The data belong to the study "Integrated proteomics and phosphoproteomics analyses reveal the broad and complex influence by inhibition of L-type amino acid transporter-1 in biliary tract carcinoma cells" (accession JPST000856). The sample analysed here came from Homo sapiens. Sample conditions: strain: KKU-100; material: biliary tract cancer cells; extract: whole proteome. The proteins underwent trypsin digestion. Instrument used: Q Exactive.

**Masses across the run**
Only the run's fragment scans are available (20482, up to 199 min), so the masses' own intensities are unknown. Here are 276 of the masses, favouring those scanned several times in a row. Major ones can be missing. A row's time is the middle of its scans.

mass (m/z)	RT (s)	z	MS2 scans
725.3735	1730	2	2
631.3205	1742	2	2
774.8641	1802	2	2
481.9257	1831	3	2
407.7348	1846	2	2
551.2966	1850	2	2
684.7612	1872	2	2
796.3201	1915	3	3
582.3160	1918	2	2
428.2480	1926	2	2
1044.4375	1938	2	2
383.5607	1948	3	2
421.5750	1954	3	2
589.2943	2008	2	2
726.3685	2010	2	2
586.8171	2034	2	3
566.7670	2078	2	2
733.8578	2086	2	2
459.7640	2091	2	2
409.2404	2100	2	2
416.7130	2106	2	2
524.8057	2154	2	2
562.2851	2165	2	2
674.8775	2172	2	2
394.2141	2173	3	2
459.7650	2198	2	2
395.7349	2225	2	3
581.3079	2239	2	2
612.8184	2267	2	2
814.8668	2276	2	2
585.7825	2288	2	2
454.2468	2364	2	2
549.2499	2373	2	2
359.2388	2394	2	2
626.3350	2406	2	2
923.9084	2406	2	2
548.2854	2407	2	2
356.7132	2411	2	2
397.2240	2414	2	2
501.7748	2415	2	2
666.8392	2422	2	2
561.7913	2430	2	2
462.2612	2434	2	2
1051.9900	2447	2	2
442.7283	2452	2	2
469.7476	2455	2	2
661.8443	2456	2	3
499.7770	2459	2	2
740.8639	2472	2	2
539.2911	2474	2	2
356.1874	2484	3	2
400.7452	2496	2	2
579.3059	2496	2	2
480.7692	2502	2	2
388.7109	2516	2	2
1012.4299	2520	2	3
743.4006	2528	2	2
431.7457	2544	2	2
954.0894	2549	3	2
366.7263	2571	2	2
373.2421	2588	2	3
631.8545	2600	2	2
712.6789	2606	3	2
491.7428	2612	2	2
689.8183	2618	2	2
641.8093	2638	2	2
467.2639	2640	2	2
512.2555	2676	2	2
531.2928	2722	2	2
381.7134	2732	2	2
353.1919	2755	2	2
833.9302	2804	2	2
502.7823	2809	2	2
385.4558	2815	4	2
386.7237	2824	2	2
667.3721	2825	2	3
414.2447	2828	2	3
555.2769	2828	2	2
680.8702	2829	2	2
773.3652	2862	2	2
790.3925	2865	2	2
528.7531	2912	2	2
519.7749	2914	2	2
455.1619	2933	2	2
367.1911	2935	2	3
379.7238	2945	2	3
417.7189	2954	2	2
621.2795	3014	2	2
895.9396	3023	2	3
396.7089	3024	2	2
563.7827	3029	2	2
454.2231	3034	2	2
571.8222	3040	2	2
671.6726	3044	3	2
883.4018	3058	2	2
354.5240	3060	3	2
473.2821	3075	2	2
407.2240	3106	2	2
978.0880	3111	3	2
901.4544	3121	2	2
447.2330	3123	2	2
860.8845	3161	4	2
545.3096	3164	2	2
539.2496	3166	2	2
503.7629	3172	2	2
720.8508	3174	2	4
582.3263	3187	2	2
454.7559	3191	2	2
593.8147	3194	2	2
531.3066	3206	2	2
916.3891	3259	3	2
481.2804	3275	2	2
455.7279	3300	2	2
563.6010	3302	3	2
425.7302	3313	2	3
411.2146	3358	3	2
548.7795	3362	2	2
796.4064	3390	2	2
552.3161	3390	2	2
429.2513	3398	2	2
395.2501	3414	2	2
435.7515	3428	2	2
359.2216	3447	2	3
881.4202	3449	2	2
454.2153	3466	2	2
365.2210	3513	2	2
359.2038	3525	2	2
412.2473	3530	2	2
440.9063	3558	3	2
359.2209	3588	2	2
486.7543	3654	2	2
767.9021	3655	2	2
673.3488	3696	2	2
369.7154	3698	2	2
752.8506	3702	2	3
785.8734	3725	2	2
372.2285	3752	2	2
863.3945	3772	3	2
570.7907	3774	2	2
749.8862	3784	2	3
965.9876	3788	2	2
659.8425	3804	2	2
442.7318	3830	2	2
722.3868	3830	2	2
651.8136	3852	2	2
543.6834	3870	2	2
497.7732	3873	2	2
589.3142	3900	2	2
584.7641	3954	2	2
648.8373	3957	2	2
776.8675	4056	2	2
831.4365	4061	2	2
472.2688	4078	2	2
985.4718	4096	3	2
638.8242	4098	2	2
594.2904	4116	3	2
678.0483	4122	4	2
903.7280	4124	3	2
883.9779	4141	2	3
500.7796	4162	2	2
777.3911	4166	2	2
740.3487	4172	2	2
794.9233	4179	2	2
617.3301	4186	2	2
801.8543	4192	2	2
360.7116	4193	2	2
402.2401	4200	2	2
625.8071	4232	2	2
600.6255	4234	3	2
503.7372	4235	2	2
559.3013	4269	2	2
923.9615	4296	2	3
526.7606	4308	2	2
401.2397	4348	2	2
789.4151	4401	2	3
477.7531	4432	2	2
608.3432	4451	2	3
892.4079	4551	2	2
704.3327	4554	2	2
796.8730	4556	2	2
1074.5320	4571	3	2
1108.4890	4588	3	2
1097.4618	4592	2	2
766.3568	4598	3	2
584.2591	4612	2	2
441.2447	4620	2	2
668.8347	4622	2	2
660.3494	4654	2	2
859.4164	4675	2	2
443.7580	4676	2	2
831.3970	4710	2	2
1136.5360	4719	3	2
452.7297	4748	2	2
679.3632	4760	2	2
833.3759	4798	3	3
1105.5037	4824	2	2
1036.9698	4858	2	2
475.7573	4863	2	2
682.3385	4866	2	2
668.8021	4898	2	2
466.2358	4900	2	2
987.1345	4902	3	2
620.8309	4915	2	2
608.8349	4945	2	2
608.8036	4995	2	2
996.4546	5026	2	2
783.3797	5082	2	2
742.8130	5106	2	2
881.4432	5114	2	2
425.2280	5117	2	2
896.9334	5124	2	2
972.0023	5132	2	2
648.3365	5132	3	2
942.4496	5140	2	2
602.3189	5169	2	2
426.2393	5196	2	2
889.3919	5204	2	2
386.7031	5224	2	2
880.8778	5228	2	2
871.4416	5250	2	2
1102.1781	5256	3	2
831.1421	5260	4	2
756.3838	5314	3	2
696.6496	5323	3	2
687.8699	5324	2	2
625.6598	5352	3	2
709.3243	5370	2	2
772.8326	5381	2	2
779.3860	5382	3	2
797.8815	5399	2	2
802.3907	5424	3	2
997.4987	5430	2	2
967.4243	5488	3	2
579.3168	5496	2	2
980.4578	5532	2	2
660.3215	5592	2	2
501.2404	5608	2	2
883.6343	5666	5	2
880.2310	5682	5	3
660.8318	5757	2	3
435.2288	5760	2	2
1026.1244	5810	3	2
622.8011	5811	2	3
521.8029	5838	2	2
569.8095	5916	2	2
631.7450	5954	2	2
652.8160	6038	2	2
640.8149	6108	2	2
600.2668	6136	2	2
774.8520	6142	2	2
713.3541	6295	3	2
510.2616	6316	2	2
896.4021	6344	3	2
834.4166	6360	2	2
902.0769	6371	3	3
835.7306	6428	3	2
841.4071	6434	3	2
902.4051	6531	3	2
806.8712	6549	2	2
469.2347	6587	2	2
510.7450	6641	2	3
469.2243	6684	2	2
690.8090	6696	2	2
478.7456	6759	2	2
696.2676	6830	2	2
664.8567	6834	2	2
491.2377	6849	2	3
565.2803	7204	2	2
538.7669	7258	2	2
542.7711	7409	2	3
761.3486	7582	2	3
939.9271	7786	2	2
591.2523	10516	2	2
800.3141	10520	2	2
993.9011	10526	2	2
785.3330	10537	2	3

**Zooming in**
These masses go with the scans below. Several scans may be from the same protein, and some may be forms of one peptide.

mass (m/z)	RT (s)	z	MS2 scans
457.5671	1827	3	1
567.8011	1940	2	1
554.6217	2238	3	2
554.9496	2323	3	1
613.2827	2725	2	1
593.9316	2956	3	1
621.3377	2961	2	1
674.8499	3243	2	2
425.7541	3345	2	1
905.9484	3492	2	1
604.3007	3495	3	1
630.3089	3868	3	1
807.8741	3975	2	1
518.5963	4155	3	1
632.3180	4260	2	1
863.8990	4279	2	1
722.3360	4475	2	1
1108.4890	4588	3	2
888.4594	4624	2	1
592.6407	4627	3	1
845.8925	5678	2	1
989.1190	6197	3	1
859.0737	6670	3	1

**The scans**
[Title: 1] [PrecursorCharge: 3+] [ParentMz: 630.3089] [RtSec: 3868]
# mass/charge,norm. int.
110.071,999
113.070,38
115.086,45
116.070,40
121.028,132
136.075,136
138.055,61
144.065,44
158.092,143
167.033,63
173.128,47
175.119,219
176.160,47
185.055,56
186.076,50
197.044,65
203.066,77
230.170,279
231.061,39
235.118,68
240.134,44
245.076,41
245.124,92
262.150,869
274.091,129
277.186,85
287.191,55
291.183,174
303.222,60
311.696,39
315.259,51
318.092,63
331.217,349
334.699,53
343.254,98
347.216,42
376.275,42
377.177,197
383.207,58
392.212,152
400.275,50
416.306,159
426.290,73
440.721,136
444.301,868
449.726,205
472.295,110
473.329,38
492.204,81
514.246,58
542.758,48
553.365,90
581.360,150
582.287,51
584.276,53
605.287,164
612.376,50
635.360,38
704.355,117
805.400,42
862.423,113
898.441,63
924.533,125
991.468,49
Peptide matches:
  [TMT6plex]-TLHSDDEGTVLDDSR	0.99
Annotation: 110.071 H immonium; 262.150 y2; 444.301 b2; 331.217 b1; 230.170 tag ion; 175.119 y1; 449.726 b6^2; 377.177 y3; 291.183 b3^2; 605.287 y5; 416.306 a2; 392.212 b5^2; 581.360 b3; 158.092 y1-NH3; 440.721 b6-H2O^2; 704.355 y6; 862.423 y8; 245.124 y2-NH3; 553.365 a3; 492.204 y4; 203.066 int SD; 426.290 b2-H2O; 318.092 int SDD; 898.441 b6; 303.222 a1; 383.207 b5-H2O^2; 514.246 b7^2; 185.055 int SD-H2O; 584.276 b9-H2O^2; 334.699 b4^2; 991.468 y9; 542.758 b8^2; 805.400 y7; 245.076 int DE; 231.061 int DD

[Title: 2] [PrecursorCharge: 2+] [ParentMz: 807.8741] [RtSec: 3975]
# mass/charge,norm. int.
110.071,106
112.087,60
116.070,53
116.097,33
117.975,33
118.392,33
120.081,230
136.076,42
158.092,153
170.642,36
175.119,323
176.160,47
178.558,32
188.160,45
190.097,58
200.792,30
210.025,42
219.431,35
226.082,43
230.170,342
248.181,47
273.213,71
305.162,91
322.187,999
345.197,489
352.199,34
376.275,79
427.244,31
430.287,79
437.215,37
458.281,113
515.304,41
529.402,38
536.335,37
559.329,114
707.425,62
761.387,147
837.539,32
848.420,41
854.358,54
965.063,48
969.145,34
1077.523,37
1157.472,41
Peptide matches:
  [TMT6plex]-DITSDSENSN[Deamidated]FR	0.99
Annotation: 322.187 y2; 345.197 b1; 230.170 tag ion; 175.119 y1; 120.081 F immonium; 158.092 y1-NH3; 761.387 b5; 559.329 b3; 458.281 b2; 305.162 y2-NH3; 430.287 a2; 112.087 R-NH3 immonium; 854.358 y7; 848.420 b6; 1157.472 y10; 437.215 y3

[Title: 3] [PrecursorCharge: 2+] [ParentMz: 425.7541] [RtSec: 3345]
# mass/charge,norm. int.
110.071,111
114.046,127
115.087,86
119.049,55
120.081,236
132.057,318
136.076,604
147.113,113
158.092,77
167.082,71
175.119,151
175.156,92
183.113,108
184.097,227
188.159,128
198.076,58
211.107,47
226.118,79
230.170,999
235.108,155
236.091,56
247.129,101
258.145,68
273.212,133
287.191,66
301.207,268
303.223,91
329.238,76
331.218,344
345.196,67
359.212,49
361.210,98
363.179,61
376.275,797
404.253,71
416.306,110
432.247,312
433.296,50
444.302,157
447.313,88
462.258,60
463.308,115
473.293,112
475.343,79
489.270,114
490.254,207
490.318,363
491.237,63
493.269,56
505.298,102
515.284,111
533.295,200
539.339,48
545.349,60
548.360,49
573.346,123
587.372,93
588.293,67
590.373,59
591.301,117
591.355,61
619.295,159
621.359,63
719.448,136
Peptide matches: not identified

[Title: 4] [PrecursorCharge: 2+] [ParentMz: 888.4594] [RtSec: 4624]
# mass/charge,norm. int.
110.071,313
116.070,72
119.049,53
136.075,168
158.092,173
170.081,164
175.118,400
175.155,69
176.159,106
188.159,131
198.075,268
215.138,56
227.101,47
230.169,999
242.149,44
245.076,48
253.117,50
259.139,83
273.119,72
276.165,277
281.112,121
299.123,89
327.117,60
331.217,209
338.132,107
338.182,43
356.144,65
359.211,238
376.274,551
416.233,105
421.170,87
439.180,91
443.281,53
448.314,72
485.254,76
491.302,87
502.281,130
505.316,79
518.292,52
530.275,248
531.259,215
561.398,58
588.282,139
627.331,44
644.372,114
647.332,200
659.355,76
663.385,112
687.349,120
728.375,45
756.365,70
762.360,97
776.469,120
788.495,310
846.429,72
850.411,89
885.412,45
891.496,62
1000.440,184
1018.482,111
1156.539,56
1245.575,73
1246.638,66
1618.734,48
Peptide matches:
  [TMT6plex]-EGNPEEDLTADK[TMT6plex]	0.99
Annotation: 230.169 tag ion; 376.274 y1; 530.275 b3; 359.211 b1; 331.217 a1; 1000.440 b7; 502.281 a3; 776.469 y5; 663.385 y4; 338.132 int PEE-H2O; 416.233 b2; 491.302 y2; 756.365 b5; 1246.638 y9; 356.144 int PEE; 891.496 y6; 728.375 a5; 885.412 b6; 627.331 b4

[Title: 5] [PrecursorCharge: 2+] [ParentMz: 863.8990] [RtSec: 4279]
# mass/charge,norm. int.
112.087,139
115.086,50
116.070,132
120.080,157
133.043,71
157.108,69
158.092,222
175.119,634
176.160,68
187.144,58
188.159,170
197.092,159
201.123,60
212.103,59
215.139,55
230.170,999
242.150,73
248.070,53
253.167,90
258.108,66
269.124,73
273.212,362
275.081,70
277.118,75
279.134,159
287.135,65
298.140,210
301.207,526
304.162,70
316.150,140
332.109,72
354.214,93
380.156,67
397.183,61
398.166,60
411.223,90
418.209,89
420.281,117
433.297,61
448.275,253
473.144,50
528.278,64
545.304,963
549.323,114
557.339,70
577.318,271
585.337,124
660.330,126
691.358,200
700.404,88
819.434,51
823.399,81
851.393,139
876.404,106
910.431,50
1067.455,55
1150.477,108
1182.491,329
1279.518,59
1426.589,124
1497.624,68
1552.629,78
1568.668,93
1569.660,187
Peptide matches:
  [TMT6plex]-AFENC[Carbamidomethyl]SEDLQER	0.99
Annotation: 230.170 tag ion; 545.304 y4; 175.119 y1; 301.207 b1; 273.212 a1; 1182.491 b8; 577.318 b3; 448.275 b2; 158.092 y1-NH3; 691.358 b4; 120.080 F immonium; 851.393 b5; 112.087 R-NH3 immonium; 660.330 y5; 1426.589 y11; 420.281 a2; 549.323 a3; 1150.477 y9; 876.404 y7; 823.399 a5; 277.118 int FE; 242.150 int LQ; 332.109 int SED; 133.043 C(cam) immonium; 304.162 y2; 275.081 int NC[Carbamidomethyl]; 157.108 y1-H2O; 258.108 int QE; 287.135 y2-NH3; 528.278 y4-NH3; 1279.518 y10; 1067.455 b7; 248.070 int C[Carbamidomethyl]S

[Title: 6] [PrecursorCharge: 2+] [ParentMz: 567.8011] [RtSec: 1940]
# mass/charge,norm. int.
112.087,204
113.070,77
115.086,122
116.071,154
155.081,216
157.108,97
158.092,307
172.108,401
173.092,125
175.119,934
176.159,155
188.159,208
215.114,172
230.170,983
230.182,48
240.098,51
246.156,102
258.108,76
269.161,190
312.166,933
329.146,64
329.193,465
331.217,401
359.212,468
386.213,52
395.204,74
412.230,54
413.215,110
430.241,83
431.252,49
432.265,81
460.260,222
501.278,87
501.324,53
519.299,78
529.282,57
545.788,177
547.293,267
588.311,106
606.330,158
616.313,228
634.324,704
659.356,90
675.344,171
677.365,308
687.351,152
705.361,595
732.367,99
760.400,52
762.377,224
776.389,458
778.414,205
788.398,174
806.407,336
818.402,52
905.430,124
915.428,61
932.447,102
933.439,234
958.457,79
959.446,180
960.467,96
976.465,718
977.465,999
Peptide matches:
  [TMT6plex]-ETSSATPGR	0.99
Annotation: 230.170 tag ion; 175.119 y1; 312.166 y3-NH3; 634.324 b4; 705.361 b5; 359.212 b1; 329.193 y3; 776.389 y8; 331.217 a1; 806.407 b6; 677.365 a5; 158.092 y1-NH3; 547.293 b3; 616.313 b4-H2O; 460.260 b2; 155.081 int PG; 778.414 a6; 112.087 R-NH3 immonium; 788.398 b6-H2O; 215.114 y2-NH3; 675.344 y7; 606.330 a4; 687.351 b5-H2O; 173.092 int AT; 413.215 y4-NH3; 588.311 y6; 157.108 y1-H2O; 501.278 y5; 430.241 y4; 432.265 a2; 519.299 a3; 529.282 b3-H2O; 412.230 y4-H2O

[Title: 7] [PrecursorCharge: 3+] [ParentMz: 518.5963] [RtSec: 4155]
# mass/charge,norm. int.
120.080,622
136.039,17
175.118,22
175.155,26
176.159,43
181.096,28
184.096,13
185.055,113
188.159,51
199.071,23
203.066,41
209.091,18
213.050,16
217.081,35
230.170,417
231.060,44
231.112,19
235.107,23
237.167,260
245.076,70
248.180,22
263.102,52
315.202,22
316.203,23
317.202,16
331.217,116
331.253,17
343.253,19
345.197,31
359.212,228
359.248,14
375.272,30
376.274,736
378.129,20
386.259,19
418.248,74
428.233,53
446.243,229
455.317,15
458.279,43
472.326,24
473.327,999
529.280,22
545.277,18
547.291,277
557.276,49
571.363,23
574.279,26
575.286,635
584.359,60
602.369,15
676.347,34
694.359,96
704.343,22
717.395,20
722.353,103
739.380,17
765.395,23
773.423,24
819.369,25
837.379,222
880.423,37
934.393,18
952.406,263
Peptide matches:
  [TMT6plex]-ESEFDDEPK[TMT6plex]	0.99
Annotation: 473.327 y2; 376.274 y1; 575.286 b3; 120.080 F immonium; 230.170 tag ion; 547.291 a3; 952.406 b6; 237.167 y2^2; 446.243 b2; 359.212 b1; 837.379 b5; 331.217 a1; 722.353 b4; 694.359 a4; 418.248 a2; 245.076 int DE; 584.359 y3-H2O; 428.233 b2-H2O; 263.102 int FD; 557.276 b3-H2O; 231.060 int DD; 203.066 int DD-CO; 217.081 int SE; 819.369 b5-H2O; 235.107 int FD-CO; 199.071 int SE-H2O; 704.343 b4-H2O; 717.395 y4; 378.129 int FDD; 934.393 b6-H2O; 602.369 y3; 455.317 y2-H2O; 359.248 y1-NH3

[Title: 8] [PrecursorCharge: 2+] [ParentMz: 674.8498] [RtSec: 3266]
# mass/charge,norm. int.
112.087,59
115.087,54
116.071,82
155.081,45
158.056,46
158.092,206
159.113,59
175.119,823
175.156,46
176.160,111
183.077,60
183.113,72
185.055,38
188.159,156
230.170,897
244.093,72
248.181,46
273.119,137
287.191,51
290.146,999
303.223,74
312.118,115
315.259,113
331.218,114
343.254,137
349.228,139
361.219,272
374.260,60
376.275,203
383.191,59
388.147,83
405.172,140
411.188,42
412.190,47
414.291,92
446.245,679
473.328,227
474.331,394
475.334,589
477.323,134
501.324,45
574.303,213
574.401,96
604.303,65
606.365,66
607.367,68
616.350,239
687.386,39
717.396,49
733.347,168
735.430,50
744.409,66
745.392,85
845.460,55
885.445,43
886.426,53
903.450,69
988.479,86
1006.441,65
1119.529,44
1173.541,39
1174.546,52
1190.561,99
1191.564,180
Peptide matches:
  [TMT6plex]-LASDEQDSVR	0.99
Annotation: 230.170 tag ion; 175.119 y1; 361.219 y3; 616.350 b4; 473.328 a3; 158.092 y1-NH3; 733.347 y6; 343.254 b1; 315.259 a1; 414.291 b2; 988.479 b7; 745.392 b5; 1006.441 y9; 604.303 y5; 112.087 R-NH3 immonium; 717.396 a5; 501.324 b3

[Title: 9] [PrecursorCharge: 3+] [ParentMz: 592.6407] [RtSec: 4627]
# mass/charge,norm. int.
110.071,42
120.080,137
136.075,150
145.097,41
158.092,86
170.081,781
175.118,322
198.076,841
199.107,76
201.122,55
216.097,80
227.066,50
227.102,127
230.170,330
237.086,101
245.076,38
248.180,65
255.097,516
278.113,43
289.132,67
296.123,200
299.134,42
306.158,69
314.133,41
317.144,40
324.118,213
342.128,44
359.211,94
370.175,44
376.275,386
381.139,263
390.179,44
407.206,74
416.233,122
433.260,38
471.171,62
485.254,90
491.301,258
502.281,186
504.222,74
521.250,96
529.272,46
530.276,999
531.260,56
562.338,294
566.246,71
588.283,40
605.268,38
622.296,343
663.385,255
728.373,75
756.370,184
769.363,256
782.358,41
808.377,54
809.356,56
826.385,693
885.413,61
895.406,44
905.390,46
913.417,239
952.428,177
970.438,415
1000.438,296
The same neutral mass as scan 4, in a different charge state and at about the same time. Shared peaks include that scan's b2, b3, b5, b6, b7, y1, y2 and y4.
Peptide matches:
  [TMT6plex]-EGNPEEDLTADK[TMT6plex]	0.99
Annotation: 530.276 b3; 376.275 y1; 230.170 tag ion; 1000.438 b7; 562.338 y3; 491.301 y2; 663.385 y4; 502.281 a3; 756.370 b5; 416.233 b2; 359.211 b1; 728.373 a5; 471.171 int PEED; 885.413 b6

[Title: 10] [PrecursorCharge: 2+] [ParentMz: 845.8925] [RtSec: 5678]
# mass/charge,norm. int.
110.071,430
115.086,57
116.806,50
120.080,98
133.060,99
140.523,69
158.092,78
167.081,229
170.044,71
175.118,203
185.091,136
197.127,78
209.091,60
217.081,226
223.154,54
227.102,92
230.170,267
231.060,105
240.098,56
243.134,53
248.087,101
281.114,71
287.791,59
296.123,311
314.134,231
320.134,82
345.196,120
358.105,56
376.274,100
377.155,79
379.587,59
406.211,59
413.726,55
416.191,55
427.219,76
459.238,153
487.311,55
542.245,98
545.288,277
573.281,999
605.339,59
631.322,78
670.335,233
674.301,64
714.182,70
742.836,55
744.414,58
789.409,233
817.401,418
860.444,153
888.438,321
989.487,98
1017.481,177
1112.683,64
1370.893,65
Peptide matches:
  [TMT6plex]-DGGNPFAEPSELDN	0.99
Annotation: 573.281 b4; 817.401 b6; 888.438 b7; 296.123 int EPS-H2O; 545.288 a4; 230.170 tag ion; 789.409 a6; 670.335 b5; 314.134 int EPS; 1017.481 b8; 459.238 b3; 860.444 a7; 345.196 b1; 231.060 y2-NH3; 248.087 y2; 133.060 y1; 542.245 int PSELD; 989.487 a8; 120.080 F immonium; 427.219 int PSEL; 674.301 y6; 416.191 int GNPF

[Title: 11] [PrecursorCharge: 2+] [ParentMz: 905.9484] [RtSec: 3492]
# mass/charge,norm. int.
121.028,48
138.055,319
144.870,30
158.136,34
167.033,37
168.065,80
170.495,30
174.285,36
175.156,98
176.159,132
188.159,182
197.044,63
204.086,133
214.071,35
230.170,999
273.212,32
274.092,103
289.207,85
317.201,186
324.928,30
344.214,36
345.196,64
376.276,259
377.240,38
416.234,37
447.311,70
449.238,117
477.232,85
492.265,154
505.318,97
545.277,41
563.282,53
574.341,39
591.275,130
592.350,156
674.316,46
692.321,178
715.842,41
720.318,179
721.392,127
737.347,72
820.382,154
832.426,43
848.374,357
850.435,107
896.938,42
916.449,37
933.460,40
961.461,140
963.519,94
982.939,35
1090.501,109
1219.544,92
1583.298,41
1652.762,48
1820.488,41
Peptide matches:
  [TMT6plex]-SC[Carbamidomethyl]NEQIEESEK[TMT6plex]	0.99
Annotation: 230.170 tag ion; 848.374 b5; 376.276 y1; 317.201 b1; 720.318 b4; 692.321 a4; 592.350 y3; 820.382 a5; 961.461 b6; 591.275 b3; 721.392 y4; 449.238 a2; 1090.501 b7; 850.435 y5; 505.318 y2; 963.519 y6; 1219.544 b8; 289.207 a1; 477.232 b2; 563.282 a3; 832.426 y5-H2O; 896.938 prec-H2O^2; 933.460 a6; 574.341 y3-H2O

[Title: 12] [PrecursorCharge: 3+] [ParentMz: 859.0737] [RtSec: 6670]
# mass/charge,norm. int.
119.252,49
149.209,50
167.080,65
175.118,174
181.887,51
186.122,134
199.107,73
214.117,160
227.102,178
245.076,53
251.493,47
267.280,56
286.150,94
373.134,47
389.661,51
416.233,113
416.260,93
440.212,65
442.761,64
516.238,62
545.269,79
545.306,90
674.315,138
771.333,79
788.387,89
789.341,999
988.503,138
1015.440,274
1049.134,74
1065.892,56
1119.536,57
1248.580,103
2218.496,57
Peptide matches:
  [TMT6plex]-GEEEDPEVNVEMSLQDEIQR	0.99
Annotation: 789.341 b5; 1015.440 b7; 227.102 int PE; 175.118 y1; 214.117 int VN; 988.503 y8; 674.315 b4; 186.122 int VN-CO; 416.233 b2; 1248.580 y10; 286.150 y2-NH3; 416.260 y3; 545.306 y4; 788.387 y6; 771.333 b5-H2O; 545.269 b3; 199.107 int PE-CO; 440.212 int PEVN; 1119.536 y9; 245.076 int ED; 373.134 int QDE

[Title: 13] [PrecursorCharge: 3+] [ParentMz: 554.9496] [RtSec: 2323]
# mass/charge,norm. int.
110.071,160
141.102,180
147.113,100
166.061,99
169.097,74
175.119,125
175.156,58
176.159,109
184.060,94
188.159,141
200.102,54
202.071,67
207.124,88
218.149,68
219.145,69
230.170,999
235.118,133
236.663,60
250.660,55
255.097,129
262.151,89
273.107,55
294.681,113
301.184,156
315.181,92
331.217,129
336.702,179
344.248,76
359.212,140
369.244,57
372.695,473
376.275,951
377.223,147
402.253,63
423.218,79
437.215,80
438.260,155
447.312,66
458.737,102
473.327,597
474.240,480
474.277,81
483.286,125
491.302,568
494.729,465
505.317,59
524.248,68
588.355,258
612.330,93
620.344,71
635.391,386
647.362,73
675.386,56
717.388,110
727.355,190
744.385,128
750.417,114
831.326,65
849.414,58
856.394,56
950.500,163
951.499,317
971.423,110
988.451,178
Peptide matches:
  [TMT6plex]-RNEDEDSPN[Deamidated]K[TMT6plex]	0.99
Annotation: 230.170 tag ion; 376.275 y1; 491.302 y2; 372.695 b4^2; 494.729 b6^2; 588.355 y3; 727.355 b4-NH3; 988.451 b6; 744.385 b4; 483.286 b2-NH3; 294.681 y3^2; 971.423 b6-NH3; 612.330 b3-NH3; 315.181 b3^2; 474.277 y2-NH3; 437.215 b5^2; 675.386 y4; 856.394 b5-NH3; 250.660 b2^2

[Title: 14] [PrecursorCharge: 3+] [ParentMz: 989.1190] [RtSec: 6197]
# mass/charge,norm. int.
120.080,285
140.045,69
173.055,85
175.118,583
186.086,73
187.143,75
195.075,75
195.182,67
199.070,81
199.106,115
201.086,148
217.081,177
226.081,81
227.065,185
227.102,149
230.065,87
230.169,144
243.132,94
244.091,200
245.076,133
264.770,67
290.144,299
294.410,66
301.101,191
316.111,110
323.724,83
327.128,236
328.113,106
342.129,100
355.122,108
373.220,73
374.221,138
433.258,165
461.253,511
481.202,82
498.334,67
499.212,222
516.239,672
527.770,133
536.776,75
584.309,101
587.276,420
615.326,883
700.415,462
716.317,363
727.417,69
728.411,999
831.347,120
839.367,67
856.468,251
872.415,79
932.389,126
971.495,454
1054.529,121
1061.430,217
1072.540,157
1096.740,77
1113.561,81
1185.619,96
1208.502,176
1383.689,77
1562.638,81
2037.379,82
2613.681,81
Peptide matches:
  [TMT6plex]-GSSPGIQDTLEAEDGAFETDEAPEDR	0.99
Annotation: 728.411 b6; 615.326 b5; 516.239 y4; 175.118 y1; 461.253 b3; 700.415 a6; 971.495 b8; 587.276 y5; 716.317 y6; 290.144 y2; 120.080 F immonium; 856.468 b7; 499.212 y4-NH3; 1061.430 y9; 244.091 int QD; 227.065 int ED-H2O; 217.081 int DT; 1208.502 y10; 433.258 a3; 1072.540 b9; 227.102 int PE; 201.086 int EA; 230.169 tag ion; 374.221 b2; 245.076 int ED; 932.389 y8; 1054.529 b9-H2O; 831.347 y7; 199.106 int PE-CO; 316.111 int AED; 342.129 int PED; 1185.619 b10; 243.132 int LE; 173.055 int DG; 199.070 int DT-H2O

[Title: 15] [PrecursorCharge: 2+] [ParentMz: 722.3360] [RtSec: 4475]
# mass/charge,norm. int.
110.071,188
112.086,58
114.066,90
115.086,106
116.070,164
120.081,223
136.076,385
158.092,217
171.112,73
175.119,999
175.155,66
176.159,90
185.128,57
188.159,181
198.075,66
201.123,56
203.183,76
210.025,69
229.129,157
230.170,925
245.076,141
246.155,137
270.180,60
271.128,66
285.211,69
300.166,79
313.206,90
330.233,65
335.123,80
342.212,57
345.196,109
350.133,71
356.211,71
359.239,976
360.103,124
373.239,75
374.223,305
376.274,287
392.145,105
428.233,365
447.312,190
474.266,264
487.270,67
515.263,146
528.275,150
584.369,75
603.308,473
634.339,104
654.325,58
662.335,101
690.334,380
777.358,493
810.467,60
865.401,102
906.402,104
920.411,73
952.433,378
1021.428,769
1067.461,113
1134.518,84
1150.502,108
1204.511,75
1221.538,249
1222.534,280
Peptide matches:
  [TMT6plex]-M[Oxidation]DSFDEDLAR	0.99
Annotation: 175.119 y1; 359.239 y3; 230.170 tag ion; 1021.428 b7-CH4SO; 777.358 b5-CH4SO; 603.308 y5; 690.334 prec-CH4SO^2; 952.433 y8; 428.233 b2-CH4SO; 474.266 y4; 120.081 F immonium; 158.092 y1-NH3; 229.129 y2-NH3; 515.263 b3-CH4SO; 246.155 y2; 360.103 int DED; 1067.461 y9; 392.145 int FDE; 906.402 b6-CH4SO; 865.401 y7; 662.335 b4-CH4SO; 1134.518 b8-CH4SO; 350.133 int DSF; 112.086 R-NH3 immonium; 342.212 y3-NH3

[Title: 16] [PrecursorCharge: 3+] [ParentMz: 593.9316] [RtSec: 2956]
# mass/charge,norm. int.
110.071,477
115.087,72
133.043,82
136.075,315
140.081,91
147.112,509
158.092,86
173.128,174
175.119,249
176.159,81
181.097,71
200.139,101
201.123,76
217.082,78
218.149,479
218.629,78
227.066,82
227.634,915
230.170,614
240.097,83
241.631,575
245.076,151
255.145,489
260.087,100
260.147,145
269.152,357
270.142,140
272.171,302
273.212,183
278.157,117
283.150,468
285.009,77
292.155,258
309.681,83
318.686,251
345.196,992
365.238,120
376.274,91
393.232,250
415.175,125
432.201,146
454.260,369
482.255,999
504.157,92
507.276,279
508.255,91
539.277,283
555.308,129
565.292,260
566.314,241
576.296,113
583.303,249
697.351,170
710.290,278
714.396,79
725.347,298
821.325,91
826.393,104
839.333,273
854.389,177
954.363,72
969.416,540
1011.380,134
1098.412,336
Peptide matches:
  [TMT6plex]-DHTVSGDEDYC[Carbamidomethyl]PR	0.99
Annotation: 482.255 b2; 345.196 b1; 230.170 tag ion; 241.631 b2^2; 255.145 y2-NH3; 110.071 H immonium; 283.150 b3-H2O^2; 454.260 a2; 1098.412 y9; 136.075 Y immonium; 272.171 y2; 710.290 y5; 839.333 y6; 565.292 b3-H2O; 292.155 b3^2; 175.119 y1; 583.303 b3; 173.128 int TV-CO; 245.076 int DE; 432.201 y3; 1011.380 y8; 555.308 a3; 415.175 y3-NH3; 260.087 int SGD; 821.325 y6-H2O; 158.092 y1-NH3; 227.066 int DE-H2O; 133.043 C(cam) immonium; 217.082 int DE-CO; 201.123 int TV; 954.363 y7

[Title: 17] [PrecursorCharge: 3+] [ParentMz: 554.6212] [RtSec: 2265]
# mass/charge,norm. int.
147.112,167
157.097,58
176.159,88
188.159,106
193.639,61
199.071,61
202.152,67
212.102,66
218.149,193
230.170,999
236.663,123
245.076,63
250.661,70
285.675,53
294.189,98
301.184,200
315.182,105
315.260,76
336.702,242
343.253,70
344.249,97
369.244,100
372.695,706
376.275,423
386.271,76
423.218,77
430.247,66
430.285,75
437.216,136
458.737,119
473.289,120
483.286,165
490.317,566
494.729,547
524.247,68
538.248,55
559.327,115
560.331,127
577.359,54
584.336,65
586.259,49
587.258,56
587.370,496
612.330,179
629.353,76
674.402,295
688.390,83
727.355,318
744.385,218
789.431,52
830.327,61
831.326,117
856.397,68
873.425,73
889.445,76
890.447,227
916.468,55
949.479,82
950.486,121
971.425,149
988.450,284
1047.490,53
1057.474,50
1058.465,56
Against scan 13, the neutral mass is about 0.99 Da lighter. Shared peaks include that scan's b2^2, b3^2, b4, b4^2, b5^2, b6, b6^2 and y1. Moved by the same mass, divided by the ion's charge: that scan's y2 to 490.317, y3 to 587.370, y3^2 to 294.189, y4 to 674.402.
Peptide matches:
  [TMT6plex]-RNEDEDSPNK[TMT6plex]	0.99
Annotation: 230.170 tag ion; 372.695 b4^2; 490.317 y2; 494.729 b6^2; 587.370 y3; 376.275 y1; 727.355 b4-NH3; 674.402 y4; 988.450 b6; 744.385 b4; 612.330 b3-NH3; 483.286 b2-NH3; 971.425 b6-NH3; 437.216 b5^2; 473.289 y2-NH3; 315.182 b3^2; 294.189 y3^2; 386.271 b1; 629.353 b3; 873.425 b5; 250.661 b2^2; 856.397 b5-NH3; 212.102 int PN; 245.076 int ED; 193.639 b1^2; 1058.465 b7-NH3; 538.248 b7^2; 285.675 y3-NH3^2; 789.431 y5; 1057.474 b7-H2O

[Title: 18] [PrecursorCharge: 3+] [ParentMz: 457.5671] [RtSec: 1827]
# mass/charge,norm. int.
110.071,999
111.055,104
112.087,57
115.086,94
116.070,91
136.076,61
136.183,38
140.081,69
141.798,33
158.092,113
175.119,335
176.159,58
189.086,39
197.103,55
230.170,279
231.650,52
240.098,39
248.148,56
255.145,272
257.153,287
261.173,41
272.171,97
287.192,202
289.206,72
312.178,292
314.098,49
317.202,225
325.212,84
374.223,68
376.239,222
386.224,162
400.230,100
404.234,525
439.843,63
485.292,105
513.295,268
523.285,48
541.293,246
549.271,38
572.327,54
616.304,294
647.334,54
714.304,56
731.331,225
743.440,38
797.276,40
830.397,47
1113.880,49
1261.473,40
Peptide matches:
  [TMT6plex]-SSHVDSEQPR	0.99
Annotation: 110.071 H immonium; 404.234 b2; 175.119 y1; 616.304 y5; 230.170 tag ion; 255.145 y2-NH3; 513.295 a3; 541.293 b3; 731.331 y6; 317.202 b1; 376.239 a2; 386.224 b2-H2O; 158.092 y1-NH3; 400.230 y3; 272.171 y2; 289.206 a1; 112.087 R-NH3 immonium; 714.304 y6-NH3; 523.285 b3-H2O; 830.397 y7

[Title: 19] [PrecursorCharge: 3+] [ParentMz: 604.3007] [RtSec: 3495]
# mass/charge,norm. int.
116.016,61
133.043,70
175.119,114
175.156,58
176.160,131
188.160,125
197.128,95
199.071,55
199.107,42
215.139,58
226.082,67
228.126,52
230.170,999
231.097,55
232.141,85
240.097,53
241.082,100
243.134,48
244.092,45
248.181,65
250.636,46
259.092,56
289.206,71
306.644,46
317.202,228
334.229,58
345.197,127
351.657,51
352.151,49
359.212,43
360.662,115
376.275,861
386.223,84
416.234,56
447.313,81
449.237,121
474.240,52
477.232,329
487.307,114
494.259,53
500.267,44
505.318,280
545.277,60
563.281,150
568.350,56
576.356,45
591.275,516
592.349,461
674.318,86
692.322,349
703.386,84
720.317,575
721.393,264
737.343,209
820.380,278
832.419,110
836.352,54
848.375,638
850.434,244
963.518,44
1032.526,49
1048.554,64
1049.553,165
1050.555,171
Same neutral mass as scan 11, at another charge and at about the same time. Recurring here: that scan's b4, b5, y1, y2, y3, y4, y5 and y6.
Peptide matches:
  [TMT6plex]-SC[Carbamidomethyl]NEQIEESEK[TMT6plex]	0.99
Annotation: 230.170 tag ion; 376.275 y1; 848.375 b5; 720.317 b4; 591.275 b3; 592.349 y3; 692.322 a4; 477.232 b2; 505.318 y2; 820.380 a5; 721.393 y4; 850.434 y5; 317.202 b1; 563.281 a3; 449.237 a2; 487.307 y2-H2O; 832.419 y5-H2O; 241.082 int EE-H2O; 703.386 y4-H2O; 289.206 a1; 133.043 C(cam) immonium; 226.082 int NE-H2O; 215.139 int IE-CO; 259.092 int EE; 231.097 int EE-CO; 243.134 int IE; 244.092 int NE; 963.518 y6

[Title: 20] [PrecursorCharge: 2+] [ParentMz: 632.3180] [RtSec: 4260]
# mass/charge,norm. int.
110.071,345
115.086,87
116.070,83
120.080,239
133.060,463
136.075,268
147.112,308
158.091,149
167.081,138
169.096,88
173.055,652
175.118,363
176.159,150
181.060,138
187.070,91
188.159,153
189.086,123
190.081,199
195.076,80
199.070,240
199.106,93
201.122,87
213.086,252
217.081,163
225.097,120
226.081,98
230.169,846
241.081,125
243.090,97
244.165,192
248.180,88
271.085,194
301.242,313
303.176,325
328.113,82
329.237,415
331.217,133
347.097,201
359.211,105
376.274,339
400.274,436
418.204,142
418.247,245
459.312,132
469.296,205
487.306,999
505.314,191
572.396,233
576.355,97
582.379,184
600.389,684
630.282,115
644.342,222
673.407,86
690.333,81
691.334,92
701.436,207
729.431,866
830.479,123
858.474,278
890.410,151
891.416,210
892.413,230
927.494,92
Peptide matches:
  [TMT6plex]-VASLEESEGN	0.99
Annotation: 487.306 b3; 729.431 b5; 230.169 tag ion; 600.389 b4; 173.055 y2-NH3; 133.060 y1; 400.274 b2; 329.237 b1; 301.242 a1; 858.474 b6; 572.396 a4; 701.436 a5; 469.296 b3-H2O; 190.081 y2; 582.379 b4-H2O; 459.312 a3; 830.479 a6; 927.494 b7-H2O

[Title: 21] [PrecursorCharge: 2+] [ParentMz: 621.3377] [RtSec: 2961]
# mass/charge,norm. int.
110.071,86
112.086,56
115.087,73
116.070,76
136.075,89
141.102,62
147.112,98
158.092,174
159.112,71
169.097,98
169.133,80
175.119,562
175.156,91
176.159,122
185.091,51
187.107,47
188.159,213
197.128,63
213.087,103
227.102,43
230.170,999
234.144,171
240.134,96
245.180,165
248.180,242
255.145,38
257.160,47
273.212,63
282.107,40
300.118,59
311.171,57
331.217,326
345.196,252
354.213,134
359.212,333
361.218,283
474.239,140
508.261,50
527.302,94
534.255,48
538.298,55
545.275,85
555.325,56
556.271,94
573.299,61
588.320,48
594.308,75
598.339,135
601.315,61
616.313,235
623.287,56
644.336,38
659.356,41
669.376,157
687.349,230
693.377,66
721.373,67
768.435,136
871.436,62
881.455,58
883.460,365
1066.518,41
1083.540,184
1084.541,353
Peptide matches:
  [TMT6plex]-EPAAAPDSVR	0.99
Annotation: 230.170 tag ion; 175.119 y1; 883.460 y9; 359.212 b1; 331.217 a1; 361.218 y3; 158.092 y1-NH3; 669.376 b5; 598.339 b4; 240.134 int PAA; 556.271 y5-NH3; 527.302 b3; 573.299 y5; 300.118 int PDS; 881.455 b7; 311.171 int PAAA; 112.086 R-NH3 immonium; 257.160 y2-NH3; 282.107 int PDS-H2O; 644.336 y6

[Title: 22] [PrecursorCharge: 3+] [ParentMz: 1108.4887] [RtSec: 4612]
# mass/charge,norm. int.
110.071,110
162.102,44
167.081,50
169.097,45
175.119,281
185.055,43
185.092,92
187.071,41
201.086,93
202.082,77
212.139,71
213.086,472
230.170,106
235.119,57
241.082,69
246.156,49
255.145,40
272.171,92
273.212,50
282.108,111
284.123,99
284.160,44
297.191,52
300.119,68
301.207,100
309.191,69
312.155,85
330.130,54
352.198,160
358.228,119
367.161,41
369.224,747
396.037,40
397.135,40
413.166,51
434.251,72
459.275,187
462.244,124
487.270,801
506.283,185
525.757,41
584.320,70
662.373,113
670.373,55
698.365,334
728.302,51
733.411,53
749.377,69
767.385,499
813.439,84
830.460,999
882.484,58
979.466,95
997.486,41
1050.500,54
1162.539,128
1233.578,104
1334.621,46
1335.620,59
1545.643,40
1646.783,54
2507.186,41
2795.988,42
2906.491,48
Peptide matches:
  [TMT6plex]-AGEPNS[Phospho]PDAEEANSPDVTAGC[Carbamidomethyl]DPAGVHPPR	0.99
Annotation: 830.460 y8; 487.270 b3; 369.224 y3; 767.385 b6-H3PO4; 213.086 int PD; 698.365 b5; 175.119 y1; 459.275 a3; 506.283 y4; 352.198 y3-NH3; 1162.539 y11; 462.244 int PAGVH; 358.228 b2; 662.373 y6; 282.108 int SPD-H2O; 110.071 H immonium; 230.170 tag ion; 1233.578 y12; 301.207 b1; 284.123 int GEP; 979.466 b8-H3PO4; 201.086 int AE; 272.171 y2; 185.092 int SP; 312.155 int PDV; 813.439 y8-NH3; 202.082 int NS; 584.320 b4; 300.119 int SPD; 1335.620 y13 M+1; 235.119 int HP; 670.373 a5; 1050.500 b9-H3PO4; 330.130 int AEE; 733.411 y7; 413.166 int PDAE; 273.212 a1; 167.081 int SP-H2O; 1334.621 y13; 169.097 int PA; 187.071 int GE; 255.145 y2-NH3

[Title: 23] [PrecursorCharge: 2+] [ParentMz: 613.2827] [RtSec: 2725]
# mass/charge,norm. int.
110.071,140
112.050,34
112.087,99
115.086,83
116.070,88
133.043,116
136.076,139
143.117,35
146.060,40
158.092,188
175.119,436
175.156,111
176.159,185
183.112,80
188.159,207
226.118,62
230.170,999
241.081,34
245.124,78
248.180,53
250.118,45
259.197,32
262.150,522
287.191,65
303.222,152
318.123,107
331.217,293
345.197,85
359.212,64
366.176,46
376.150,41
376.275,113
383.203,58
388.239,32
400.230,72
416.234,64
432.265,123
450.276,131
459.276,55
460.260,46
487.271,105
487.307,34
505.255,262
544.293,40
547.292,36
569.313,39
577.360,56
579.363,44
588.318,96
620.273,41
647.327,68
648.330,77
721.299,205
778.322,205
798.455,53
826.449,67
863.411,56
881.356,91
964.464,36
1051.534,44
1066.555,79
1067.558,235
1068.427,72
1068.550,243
Peptide matches:
  [TMT6plex]-DC[Carbamidomethyl]TDGIC[Carbamidomethyl]R	0.90
Annotation: 230.170 tag ion; 175.119 y1; 505.255 y4; 778.322 b5; 721.299 b4; 158.092 y1-NH3; 133.043 C(cam) immonium; 318.123 y2-NH3; 112.087 R-NH3 immonium; 881.356 y7; 345.197 b1

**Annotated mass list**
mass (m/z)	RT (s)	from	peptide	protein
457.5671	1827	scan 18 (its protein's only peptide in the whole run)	[TMT6plex]-SSHVDSEQPR	MRNIP (rests on one peptide)
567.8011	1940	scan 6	[TMT6plex]-ETSSATPGR	AFF4
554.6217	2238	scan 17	[TMT6plex]-RNEDEDSPNK[TMT6plex]	RPL31
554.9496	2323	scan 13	[TMT6plex]-RNEDEDSPN[Deamidated]K[TMT6plex]	RPL31
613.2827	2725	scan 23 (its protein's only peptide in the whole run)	[TMT6plex]-DC[Carbamidomethyl]TDGIC[Carbamidomethyl]R	RELB (rests on one peptide)
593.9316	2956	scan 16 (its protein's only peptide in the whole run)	[TMT6plex]-DHTVSGDEDYC[Carbamidomethyl]PR	BAZ1B (rests on one peptide)
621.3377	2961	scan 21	[TMT6plex]-EPAAAPDSVR	TAF6L
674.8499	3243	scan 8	[TMT6plex]-LASDEQDSVR	PPP2R1A (or a close relative)
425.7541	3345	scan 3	unknown	-
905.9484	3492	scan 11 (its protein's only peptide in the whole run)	[TMT6plex]-SC[Carbamidomethyl]NEQIEESEK[TMT6plex]	SCAF11 (rests on one peptide)
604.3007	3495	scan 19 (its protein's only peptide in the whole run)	[TMT6plex]-SC[Carbamidomethyl]NEQIEESEK[TMT6plex]	SCAF11 (rests on one peptide)
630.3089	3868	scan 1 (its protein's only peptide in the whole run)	[TMT6plex]-TLHSDDEGTVLDDSR	AIP (rests on one peptide)
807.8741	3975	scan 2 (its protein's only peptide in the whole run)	[TMT6plex]-DITSDSENSN[Deamidated]FR	FAS (rests on one peptide)
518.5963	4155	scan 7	[TMT6plex]-ESEFDDEPK[TMT6plex]	THRAP3
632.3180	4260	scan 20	[TMT6plex]-VASLEESEGN	CKAP4
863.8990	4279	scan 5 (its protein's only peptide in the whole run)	[TMT6plex]-AFENC[Carbamidomethyl]SEDLQER	CBR3 (rests on one peptide)
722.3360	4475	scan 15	[TMT6plex]-M[Oxidation]DSFDEDLAR	THRAP3
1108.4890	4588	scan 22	[TMT6plex]-AGEPNS[Phospho]PDAEEANSPDVTAGC[Carbamidomethyl]DPAGVHPPR	NSUN2
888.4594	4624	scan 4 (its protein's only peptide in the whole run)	[TMT6plex]-EGNPEEDLTADK[TMT6plex]	CAPG (rests on one peptide)
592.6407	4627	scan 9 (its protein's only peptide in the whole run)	[TMT6plex]-EGNPEEDLTADK[TMT6plex]	CAPG (rests on one peptide)
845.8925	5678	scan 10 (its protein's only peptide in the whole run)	[TMT6plex]-DGGNPFAEPSELDN	SCAMP3 (rests on one peptide)
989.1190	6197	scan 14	[TMT6plex]-GSSPGIQDTLEAEDGAFETDEAPEDR	WDR3
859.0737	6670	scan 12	[TMT6plex]-GEEEDPEVNVEMSLQDEIQR	WDR3

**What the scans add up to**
- Scans 7 and 15: 2 peptides of Thyroid hormone receptor-associated protein 3 (THRAP3, Q9Y2W1). These scans cover residues 443-451 and 573-582 of its 955 residues.
- Scans 12 and 14: 2 peptides of WD repeat-containing protein 3 (WDR3, Q9UNX4). These scans cover residues 239-264 and 336-355 of its 943 residues.